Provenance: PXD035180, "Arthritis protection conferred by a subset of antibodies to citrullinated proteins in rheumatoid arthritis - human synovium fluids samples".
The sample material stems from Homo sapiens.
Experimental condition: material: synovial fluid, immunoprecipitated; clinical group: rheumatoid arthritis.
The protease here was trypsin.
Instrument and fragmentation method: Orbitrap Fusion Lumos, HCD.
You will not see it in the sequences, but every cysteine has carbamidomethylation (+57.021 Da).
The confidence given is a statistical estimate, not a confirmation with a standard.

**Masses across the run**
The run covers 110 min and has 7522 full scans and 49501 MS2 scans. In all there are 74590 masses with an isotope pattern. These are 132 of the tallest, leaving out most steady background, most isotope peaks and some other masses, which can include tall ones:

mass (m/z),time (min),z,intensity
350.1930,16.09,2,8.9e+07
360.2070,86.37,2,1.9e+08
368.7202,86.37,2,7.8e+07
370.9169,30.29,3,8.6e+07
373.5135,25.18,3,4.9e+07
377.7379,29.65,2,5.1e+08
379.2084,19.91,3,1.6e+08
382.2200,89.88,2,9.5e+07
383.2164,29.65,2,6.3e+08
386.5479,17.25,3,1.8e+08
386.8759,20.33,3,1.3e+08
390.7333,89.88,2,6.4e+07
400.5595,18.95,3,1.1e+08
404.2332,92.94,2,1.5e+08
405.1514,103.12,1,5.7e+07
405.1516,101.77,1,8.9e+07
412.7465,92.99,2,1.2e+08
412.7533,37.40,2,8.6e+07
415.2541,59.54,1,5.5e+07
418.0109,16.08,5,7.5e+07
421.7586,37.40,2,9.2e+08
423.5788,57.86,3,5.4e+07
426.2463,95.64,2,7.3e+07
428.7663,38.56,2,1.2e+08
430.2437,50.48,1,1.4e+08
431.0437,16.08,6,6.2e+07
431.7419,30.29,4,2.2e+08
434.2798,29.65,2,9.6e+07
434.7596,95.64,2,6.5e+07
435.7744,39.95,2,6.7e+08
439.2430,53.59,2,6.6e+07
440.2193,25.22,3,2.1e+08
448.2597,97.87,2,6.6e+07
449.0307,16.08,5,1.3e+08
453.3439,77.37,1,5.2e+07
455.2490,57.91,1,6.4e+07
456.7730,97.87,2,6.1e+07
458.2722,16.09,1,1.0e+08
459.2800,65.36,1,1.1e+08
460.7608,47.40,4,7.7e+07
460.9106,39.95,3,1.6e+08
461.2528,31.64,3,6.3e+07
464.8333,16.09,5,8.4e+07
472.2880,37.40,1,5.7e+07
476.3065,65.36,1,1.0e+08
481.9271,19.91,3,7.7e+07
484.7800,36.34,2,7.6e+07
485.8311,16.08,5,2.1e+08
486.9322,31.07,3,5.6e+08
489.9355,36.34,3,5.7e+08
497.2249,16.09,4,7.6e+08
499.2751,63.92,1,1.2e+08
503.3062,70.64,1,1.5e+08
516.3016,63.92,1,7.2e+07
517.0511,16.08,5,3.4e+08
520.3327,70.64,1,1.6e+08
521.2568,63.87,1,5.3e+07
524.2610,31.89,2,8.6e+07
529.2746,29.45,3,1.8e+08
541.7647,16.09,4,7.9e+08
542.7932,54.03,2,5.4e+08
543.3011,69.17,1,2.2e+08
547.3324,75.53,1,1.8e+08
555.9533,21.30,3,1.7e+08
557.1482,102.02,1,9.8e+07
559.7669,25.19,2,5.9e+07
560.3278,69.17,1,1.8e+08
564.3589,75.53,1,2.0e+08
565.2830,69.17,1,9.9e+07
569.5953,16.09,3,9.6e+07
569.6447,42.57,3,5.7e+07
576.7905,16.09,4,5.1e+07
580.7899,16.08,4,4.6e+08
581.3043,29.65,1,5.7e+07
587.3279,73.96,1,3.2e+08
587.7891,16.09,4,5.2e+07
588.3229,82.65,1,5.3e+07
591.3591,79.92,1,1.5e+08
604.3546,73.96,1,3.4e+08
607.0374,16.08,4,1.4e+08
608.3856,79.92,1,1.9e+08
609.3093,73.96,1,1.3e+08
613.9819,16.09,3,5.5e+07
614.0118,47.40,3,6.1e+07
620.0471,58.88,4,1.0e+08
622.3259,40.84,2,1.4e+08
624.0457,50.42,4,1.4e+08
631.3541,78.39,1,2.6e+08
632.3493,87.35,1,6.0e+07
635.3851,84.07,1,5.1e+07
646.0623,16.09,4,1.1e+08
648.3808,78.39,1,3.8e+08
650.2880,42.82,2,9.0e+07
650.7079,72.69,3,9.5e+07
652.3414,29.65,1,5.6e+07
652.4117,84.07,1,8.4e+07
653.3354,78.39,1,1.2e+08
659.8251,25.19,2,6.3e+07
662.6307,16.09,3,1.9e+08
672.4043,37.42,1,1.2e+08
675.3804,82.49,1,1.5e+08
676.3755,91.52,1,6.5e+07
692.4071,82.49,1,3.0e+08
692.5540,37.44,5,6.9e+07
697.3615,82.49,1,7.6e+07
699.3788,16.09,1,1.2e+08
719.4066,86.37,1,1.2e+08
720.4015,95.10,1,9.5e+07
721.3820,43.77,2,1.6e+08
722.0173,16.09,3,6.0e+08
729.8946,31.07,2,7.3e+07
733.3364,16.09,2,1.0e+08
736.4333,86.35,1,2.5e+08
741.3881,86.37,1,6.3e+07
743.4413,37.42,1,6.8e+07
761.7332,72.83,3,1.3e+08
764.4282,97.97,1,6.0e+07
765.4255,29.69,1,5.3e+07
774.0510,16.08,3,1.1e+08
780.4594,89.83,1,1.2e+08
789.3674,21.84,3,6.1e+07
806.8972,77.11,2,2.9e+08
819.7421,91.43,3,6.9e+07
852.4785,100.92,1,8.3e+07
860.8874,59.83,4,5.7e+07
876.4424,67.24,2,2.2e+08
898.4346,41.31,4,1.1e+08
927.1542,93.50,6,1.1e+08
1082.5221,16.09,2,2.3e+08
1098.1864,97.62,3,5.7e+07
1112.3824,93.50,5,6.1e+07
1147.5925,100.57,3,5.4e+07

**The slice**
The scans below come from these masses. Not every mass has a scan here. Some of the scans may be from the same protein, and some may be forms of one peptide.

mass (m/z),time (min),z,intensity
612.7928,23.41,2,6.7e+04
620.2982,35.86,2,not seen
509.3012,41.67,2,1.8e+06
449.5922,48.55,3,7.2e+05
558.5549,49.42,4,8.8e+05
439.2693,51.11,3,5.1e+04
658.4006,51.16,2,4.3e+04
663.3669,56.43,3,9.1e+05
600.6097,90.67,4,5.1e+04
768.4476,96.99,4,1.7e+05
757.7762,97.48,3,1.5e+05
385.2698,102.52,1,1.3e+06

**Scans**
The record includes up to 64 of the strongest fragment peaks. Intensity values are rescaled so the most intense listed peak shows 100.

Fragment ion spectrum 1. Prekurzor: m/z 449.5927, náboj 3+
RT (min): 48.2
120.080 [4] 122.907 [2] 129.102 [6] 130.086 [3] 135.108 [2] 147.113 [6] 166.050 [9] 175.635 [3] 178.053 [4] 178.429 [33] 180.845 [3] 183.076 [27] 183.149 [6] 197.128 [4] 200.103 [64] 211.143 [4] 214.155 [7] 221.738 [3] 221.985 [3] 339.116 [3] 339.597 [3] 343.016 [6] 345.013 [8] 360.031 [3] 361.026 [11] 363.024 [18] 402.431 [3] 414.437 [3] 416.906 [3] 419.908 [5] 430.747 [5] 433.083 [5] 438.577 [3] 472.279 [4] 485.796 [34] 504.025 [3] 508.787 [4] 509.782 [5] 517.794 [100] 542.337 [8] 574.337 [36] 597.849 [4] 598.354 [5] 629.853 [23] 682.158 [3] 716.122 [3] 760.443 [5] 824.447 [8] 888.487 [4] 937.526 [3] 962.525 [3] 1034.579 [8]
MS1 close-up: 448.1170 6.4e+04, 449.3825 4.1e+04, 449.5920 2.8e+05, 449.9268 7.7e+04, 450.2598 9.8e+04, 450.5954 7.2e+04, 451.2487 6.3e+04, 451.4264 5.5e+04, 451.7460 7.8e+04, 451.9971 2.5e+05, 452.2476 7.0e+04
Marked peaks: 147.113: y1 +K, 824.447: y6, 937.526: y7 +I, 1034.579: y8 +P, 517.794: y8++, 574.337: y9++ +I, 200.103: b2 +AQ, 129.102: y1-H2O, 130.086: y1-NH3, 760.443: y6-CH4SO, 485.796: y8-CH4SO++, 542.337: y9-CH4SO++, 629.853: y10-NH3++, 183.076: b2-NH3, 183.149: int. IP-CO, 211.143: int. IP, 120.080: imm(F)
Potential peptides:
1. AQIPILRM[Oxidation]NFK (almost certain, 99%)
Source protein: Apolipoprotein B-100 (APOB, P04114)

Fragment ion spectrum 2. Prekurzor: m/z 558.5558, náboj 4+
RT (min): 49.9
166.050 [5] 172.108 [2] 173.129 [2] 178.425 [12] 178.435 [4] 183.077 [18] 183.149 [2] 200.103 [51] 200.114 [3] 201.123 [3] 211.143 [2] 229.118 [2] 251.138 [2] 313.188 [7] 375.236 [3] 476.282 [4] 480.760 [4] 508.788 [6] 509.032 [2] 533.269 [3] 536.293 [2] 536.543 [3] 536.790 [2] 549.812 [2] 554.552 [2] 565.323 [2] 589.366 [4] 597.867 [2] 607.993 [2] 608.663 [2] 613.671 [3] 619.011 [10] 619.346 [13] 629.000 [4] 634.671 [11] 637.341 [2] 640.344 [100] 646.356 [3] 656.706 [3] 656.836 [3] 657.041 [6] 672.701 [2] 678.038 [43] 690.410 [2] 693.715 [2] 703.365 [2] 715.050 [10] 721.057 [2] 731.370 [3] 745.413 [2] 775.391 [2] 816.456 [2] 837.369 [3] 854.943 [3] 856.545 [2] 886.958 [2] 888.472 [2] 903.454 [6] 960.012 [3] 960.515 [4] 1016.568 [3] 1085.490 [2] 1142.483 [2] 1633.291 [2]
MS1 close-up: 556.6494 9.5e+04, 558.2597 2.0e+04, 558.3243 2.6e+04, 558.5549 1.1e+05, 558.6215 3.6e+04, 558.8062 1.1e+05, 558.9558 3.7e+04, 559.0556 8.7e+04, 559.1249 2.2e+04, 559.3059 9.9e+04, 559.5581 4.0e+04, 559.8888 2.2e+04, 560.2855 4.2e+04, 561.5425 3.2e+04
Marked peaks: 533.269: y5, 646.356: y6 +L, 775.391: y7 +E, 903.454: y8 +Q, 854.943: y14++, 607.993: y15+++ +I, 960.012: y16++ +P, 640.344: y16+++, 678.038: y17+++ +I, 200.103: b2 +AQ, 313.188: b3 +I, 183.077: b2-NH3, 172.108: a2, 183.149: int. IP-CO, 211.143: int. IP, 960.515: y16++ iso1
Potential peptides:
1. AQIPILRM[Oxidation]NFKQELNGNTK (highly likely, 90%)
Source protein: Apolipoprotein B-100 (APOB, P04114)

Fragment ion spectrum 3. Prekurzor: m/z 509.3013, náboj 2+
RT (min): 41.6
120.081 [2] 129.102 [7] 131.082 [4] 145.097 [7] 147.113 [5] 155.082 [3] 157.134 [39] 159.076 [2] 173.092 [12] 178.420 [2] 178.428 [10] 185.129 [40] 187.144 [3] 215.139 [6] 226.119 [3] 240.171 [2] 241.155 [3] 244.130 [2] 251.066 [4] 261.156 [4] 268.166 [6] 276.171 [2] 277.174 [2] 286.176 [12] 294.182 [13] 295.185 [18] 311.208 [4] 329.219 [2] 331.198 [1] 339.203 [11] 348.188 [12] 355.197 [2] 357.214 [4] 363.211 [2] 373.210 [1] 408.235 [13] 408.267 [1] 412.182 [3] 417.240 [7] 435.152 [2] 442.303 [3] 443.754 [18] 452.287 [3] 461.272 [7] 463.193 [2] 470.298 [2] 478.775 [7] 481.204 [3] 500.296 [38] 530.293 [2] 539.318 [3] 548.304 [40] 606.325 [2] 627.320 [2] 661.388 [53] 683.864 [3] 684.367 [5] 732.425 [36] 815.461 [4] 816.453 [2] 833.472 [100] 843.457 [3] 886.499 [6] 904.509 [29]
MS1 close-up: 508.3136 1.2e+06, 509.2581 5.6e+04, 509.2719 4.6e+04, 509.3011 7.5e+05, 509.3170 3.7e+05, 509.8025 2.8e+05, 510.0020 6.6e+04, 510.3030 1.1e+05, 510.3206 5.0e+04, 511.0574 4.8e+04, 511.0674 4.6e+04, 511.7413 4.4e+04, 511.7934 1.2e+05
Marked peaks: 147.113: y1 +K, 261.156: y2 +N, 348.188: y3 +S, 461.272: y4 +L, 548.304: y5 +S, 661.388: y6 +L, 331.198: y6++, 732.425: y7 +A, 833.472: y8 +T, 417.240: y8++, 904.509: y9 +A, 185.129: b2 +LA, 286.176: b3 +T, 357.214: b4 +A, 470.298: b5 +L, 129.102: y1-H2O, 244.130: y2-NH3, 530.293: y5-H2O, 815.461: y8-H2O, 816.453: y8-NH3, 408.235: y8-H2O++, 886.499: y9-H2O, 443.754: y9-H2O++, 268.166: b3-H2O, 339.203: b4-H2O, 452.287: b5-H2O, 539.318: b6-H2O, 157.134: a2, 329.219: a4, 442.303: a5, 500.296: p-H2O++, 145.097: int. AT-CO, 155.082: int. AT-H2O, 173.092: int. AT, 373.210: int. TALS
Potential peptides:
1. LATALSLSNK (almost certain, 99%)
Source protein: Apolipoprotein B-100 (APOB, P04114)

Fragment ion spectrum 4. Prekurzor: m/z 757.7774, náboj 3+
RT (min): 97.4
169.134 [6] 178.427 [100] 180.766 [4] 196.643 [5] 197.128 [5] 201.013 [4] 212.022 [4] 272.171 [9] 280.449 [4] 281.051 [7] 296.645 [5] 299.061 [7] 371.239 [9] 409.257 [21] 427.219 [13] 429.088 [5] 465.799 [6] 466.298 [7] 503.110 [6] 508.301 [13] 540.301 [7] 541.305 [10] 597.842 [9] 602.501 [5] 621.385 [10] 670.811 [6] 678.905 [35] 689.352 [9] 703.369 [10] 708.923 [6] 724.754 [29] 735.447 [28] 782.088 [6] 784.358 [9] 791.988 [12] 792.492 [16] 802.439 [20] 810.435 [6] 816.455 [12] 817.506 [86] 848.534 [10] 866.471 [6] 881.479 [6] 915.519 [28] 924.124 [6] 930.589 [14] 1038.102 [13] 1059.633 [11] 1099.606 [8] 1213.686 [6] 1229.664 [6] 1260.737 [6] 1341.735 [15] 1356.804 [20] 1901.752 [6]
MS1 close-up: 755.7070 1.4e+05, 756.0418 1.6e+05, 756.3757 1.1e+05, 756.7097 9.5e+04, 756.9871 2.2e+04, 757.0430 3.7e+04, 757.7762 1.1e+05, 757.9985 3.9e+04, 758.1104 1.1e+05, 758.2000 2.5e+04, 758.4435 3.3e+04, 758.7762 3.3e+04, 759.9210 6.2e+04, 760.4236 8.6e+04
Marked peaks: 272.171: y2 +PR, 371.239: y3 +V, 508.301: y4 +H, 621.385: y5 +L, 817.506: y7 +PV, 409.257: y7++, 930.589: y8 +L, 465.799: y8++, 1059.633: y9 +E, 1356.804: y12 +PSL, 678.905: y12++, 735.447: y13++ +L, 791.988: y14++ +I, 848.534: y15++ +L, 1038.102: y18++ +S[Formyl]YT, 724.754: y19+++ +P, 197.128: b2 +VP, 689.352: b6, 802.439: b7 +I, 915.519: b8 +L, 1099.606: b10 +PS, 1341.735: b12 +LE, 169.134: a2, 427.219: int. PSLE, 540.301: int. PSLEL, 703.369: int. PS[Formyl]YTLI, 792.492: y14++ iso1
Potential peptides:
1. VPS[Formyl]YTLILPSLELPVLHVPR (about even, 60%)
2. VPSYT[Formyl]LILPSLELPVLHVPR (less likely, 25%)
These differ only in where the modification sits.
Source protein: Apolipoprotein B-100 (APOB, P04114)

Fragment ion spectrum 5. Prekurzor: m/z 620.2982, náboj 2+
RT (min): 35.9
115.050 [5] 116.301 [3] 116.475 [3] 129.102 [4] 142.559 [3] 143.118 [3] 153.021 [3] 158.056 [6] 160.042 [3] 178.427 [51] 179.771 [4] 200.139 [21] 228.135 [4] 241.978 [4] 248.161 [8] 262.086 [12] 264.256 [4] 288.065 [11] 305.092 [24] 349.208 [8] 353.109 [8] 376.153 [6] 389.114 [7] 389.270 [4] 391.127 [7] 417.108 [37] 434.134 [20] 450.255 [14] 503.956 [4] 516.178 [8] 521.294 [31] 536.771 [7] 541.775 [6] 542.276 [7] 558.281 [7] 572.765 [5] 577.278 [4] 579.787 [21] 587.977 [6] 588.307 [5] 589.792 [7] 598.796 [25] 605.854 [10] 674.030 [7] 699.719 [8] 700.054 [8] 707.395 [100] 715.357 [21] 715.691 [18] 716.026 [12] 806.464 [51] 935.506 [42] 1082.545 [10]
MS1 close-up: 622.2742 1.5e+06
Marked peaks: 248.161: y2 +TK, 349.208: y3 +T, 450.255: y4 +T, 521.294: y5 +A, 707.395: y7 +SV, 806.464: y8 +V, 935.506: y9 +E, 1082.545: y10 +M[Oxidation], 541.775: y10++, 158.056: b1 +[Carbamyl]-N, 305.092: b2 +M[Oxidation], 434.134: b3 +E, 129.102: y1-H2O, 288.065: b2-NH3, 417.108: b3-NH3, 516.178: b4-NH3, 376.153: int. M[Oxidation]EV, 542.276: y10++ iso1
Potential peptides:
1. [Carbamyl]-NM[Oxidation]EVSVATTTK (more likely than not, 65%)
Source protein: Apolipoprotein B-100 (APOB, P04114), if the peptide is right

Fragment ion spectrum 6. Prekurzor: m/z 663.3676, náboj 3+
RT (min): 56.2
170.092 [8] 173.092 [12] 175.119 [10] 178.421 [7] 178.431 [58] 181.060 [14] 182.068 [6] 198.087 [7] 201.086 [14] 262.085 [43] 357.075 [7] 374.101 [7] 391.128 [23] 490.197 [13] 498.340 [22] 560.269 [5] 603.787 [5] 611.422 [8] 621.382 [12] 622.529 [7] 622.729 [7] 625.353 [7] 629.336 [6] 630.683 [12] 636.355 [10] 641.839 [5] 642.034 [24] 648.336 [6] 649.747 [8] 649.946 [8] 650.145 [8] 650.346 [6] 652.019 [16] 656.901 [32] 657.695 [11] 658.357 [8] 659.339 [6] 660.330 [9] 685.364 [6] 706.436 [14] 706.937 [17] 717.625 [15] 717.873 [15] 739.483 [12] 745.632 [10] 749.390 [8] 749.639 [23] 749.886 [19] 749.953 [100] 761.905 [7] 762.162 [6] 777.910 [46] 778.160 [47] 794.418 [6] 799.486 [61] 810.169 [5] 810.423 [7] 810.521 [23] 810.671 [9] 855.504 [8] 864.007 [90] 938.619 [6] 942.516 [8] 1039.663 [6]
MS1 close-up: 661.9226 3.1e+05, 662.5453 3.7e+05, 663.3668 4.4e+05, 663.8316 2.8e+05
Marked peaks: 175.119: y1 +R, 498.340: y4 +PIL, 611.422: y5 +I, 739.483: y6 +Q, 810.521: y7 +A, 938.619: y8 +K, 1039.663: y9 +T, 621.382: y11++ +TT, 656.901: y12++ +A, 706.436: y13++ +V, 749.953: y14++ +S, 799.486: y15++ +V, 864.007: y16++ +E, 625.353: y17+++ +M[Oxidation], 262.085: b2 +NM[Oxidation], 391.128: b3 +E, 490.197: b4 +V, 198.087: b2-CH4SO, 374.101: b3-NH3, 642.034: p-CH4SO+++, 657.695: p-NH3+++, 173.092: int. AT, 706.937: y13++ iso1
Potential peptides:
1. NM[Oxidation]EVSVATTTKAQIPILR (almost certain, 99%)
Source protein: Apolipoprotein B-100 (APOB, P04114)

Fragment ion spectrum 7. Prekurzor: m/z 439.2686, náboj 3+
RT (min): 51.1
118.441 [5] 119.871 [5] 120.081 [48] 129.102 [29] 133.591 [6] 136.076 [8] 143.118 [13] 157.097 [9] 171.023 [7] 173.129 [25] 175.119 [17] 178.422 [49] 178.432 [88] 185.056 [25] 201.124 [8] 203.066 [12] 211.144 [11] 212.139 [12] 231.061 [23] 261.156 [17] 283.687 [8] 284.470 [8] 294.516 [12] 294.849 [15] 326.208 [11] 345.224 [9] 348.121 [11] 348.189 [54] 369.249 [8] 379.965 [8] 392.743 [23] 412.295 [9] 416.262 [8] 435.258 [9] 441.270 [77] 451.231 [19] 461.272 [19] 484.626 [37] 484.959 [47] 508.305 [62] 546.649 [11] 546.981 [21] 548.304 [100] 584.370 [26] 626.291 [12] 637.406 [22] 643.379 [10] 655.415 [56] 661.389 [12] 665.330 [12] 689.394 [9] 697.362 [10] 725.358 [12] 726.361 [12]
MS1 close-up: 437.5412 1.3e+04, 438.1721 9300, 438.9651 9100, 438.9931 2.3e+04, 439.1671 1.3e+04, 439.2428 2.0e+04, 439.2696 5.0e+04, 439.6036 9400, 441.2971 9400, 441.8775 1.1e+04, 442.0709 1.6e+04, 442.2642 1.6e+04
Compared with scan 3, this peptide measures about 298.20 Da heavier. Shared peaks include that scan's y2, y3, y4, y5 and y6. Shifted by that mass: that scan's b4 to 655.415 (b7 here).
Marked peaks: 261.156: y2 +NK, 348.189: y3 +S, 461.272: y4 +L, 548.304: y5 +S, 661.389: y6 +L, 412.295: b4, 655.415: b7 +ATA, 129.102: y1-H2O, 643.379: y6-H2O, 283.687: b6-H2O++, 637.406: b7-H2O, 143.118: a2
Potential peptides:
1. GLKLATALSLSNK (almost certain, 99%)
Source protein: Apolipoprotein B-100 (APOB, P04114)

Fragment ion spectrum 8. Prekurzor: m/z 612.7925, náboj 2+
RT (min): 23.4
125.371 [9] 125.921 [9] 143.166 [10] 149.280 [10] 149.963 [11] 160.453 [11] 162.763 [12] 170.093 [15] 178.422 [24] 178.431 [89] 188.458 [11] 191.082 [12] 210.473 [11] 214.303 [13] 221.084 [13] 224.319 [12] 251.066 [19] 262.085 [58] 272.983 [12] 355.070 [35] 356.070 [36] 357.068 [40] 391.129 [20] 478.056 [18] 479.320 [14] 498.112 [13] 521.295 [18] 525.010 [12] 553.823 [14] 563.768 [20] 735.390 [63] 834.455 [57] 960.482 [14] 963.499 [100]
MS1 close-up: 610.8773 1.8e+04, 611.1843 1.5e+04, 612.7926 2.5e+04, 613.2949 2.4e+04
Marked peaks: 521.295: y5, 735.390: y7 +S[Formyl]V, 834.455: y8 +V, 963.499: y9 +E, 262.085: b2 +NM[Oxidation], 391.129: b3 +E
Potential peptides:
1. NM[Oxidation]EVS[Formyl]VATTTK (less likely, 35%)
Source protein: Apolipoprotein B-100 (APOB, P04114), if the peptide is right

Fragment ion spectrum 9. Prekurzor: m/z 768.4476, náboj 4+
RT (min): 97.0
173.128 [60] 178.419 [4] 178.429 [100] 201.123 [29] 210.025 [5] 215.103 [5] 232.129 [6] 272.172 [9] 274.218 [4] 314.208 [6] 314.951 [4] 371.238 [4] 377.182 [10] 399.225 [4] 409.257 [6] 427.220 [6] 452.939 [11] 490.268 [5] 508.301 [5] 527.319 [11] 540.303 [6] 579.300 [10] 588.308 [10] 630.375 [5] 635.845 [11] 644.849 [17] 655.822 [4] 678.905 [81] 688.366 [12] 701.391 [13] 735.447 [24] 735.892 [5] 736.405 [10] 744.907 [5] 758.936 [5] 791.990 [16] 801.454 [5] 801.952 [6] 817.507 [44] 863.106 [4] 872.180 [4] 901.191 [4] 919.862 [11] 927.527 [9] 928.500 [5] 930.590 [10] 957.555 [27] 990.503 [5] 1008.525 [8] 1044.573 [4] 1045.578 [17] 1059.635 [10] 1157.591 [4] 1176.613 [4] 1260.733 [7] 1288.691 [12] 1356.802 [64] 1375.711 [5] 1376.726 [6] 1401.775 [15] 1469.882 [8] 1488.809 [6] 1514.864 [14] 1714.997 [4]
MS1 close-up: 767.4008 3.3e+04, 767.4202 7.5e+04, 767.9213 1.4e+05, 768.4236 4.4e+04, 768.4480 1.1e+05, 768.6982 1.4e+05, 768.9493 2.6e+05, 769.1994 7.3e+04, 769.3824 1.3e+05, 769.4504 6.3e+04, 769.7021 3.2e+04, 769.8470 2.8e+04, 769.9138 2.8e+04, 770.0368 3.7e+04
Marked peaks: 272.172: y2 +PR, 371.238: y3 +V, 508.301: y4 +H, 817.507: y7 +PVL, 409.257: y7++, 930.590: y8 +L, 1059.635: y9 +E, 630.375: y11++ +SL, 1356.802: y12 +P, 678.905: y12++, 452.939: y12+++, 1469.882: y13 +L, 735.447: y13++, 791.990: y14++ +I, 919.862: y25+++, 957.555: y26+++ +L, 201.123: b2 +SI, 314.208: b3 +L, 927.527: b9, 688.366: b13++, 1488.809: b14 +L, 744.907: b14++, 801.454: b15++ +I, 173.128: a2, 215.103: int. DV, 427.220: int. PSLE, 540.303: int. PSLEL, 801.952: b15++ iso1
Potential peptides:
1. SILGSDVRVPSYTLILPSLELPVLHVPR (almost certain, 99%)
Source protein: Apolipoprotein B-100 (APOB, P04114)

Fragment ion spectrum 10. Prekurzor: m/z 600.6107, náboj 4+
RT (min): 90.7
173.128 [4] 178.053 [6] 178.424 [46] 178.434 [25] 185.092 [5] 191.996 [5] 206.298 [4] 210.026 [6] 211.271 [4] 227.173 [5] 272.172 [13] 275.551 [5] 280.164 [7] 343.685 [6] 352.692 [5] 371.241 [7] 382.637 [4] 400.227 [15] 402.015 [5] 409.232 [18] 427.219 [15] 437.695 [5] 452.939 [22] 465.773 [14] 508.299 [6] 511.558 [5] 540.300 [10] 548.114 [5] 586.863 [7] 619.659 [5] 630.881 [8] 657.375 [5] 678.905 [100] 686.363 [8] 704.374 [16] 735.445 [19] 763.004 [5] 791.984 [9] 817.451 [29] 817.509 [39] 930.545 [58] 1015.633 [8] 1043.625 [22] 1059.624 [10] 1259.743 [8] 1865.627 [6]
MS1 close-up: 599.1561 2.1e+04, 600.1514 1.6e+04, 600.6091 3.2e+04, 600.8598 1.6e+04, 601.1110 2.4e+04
Relative to scan 9, the neutral mass is about 671.35 Da lighter. The peaks in common include that scan's y3, y4, y7, y9, y12++, y12+++, y13++ and y14++. Moved by the same mass, divided by the ion's charge: scan 9's b13++ to 352.692 (b6++ here), b14 to 817.451 (b7 here), b14++ to 409.232 (b7++ here), b15++ to 465.773 (b8++ here).
Marked peaks: 272.172: y2 +PR, 371.241: y3 +V, 508.299: y4 +H, 817.509: y7 +PVL, 1059.624: y9 +EL, 586.863: y10++ +L, 1259.743: y11 +S, 678.905: y12++ +P, 452.939: y12+++, 735.445: y13++ +L, 791.984: y14++ +I, 704.374: b6, 352.692: b6++, 817.451: b7 +L, 409.232: b7++, 930.545: b8 +I, 465.773: b8++, 1043.625: b9 +L, 686.363: b6-H2O, 343.685: b6-H2O++, 400.227: b7-H2O++, 1015.633: a9, 185.092: int. PS, 227.173: int. LI, 427.219: int. PSLE, 540.300: int. PSLEL
Potential peptides:
1. RVPSYTLILPSLELPVLHVPR (almost certain, 99%)
Source protein: Apolipoprotein B-100 (APOB, P04114)

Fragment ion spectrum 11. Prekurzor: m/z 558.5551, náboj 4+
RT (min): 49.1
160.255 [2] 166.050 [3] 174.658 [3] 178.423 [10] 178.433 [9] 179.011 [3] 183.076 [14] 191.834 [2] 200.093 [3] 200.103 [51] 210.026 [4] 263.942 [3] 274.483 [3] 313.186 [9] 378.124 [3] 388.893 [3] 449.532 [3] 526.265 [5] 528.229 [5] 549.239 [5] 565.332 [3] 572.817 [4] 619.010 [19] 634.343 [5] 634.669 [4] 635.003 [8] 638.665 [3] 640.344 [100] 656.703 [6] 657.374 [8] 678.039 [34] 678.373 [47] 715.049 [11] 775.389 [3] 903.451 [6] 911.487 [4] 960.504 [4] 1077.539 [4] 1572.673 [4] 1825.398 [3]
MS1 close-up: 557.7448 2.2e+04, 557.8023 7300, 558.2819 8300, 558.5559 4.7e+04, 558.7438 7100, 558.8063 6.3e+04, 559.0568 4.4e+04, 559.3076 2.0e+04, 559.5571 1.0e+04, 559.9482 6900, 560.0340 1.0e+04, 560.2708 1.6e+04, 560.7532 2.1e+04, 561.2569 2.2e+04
The same precursor as scan 2. Recurring here: that scan's b2, b3, y7, y8, y16+++ and y17+++.
Marked peaks: 775.389: y7, 903.451: y8 +Q, 911.487: y15++, 640.344: y16+++ +P, 678.039: y17+++ +I, 200.103: b2 +AQ, 313.186: b3 +I, 183.076: b2-NH3, 678.373: y17+++ iso1
Potential peptides:
1. AQIPILRM[Oxidation]NFKQELNGNTK (highly likely, 90%)
Source protein: Apolipoprotein B-100 (APOB, P04114)

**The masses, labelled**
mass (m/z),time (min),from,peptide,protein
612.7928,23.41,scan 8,NM[Oxidation]EVS[Formyl]VATTTK (only a guess),"APOB, if the peptide is right"
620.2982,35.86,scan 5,[Carbamyl]-NM[Oxidation]EVSVATTTK (uncertain),"APOB, if the peptide is right"
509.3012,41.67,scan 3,LATALSLSNK,APOB
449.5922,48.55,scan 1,AQIPILRM[Oxidation]NFK,APOB
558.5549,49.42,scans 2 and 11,AQIPILRM[Oxidation]NFKQELNGNTK,APOB
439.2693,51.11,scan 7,GLKLATALSLSNK,APOB
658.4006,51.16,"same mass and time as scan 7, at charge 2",GLKLATALSLSNK,APOB
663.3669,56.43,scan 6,NM[Oxidation]EVSVATTTKAQIPILR,APOB
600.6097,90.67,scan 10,RVPSYTLILPSLELPVLHVPR,APOB
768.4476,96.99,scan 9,SILGSDVRVPSYTLILPSLELPVLHVPR,APOB
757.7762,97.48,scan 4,VPS[Formyl]YTLILPSLELPVLHVPR (site uncertain),APOB
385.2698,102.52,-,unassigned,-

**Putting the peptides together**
- Scans 1, 2, 3, 4, 6, 7, 9, 10 and 11: 8 peptides of Apolipoprotein B-100 (APOB, P04114). These scans cover residues 3284-3311, 3392-3404 and 3420-3449 of its 4563 residues. Scans 5 and 8 may belong here too.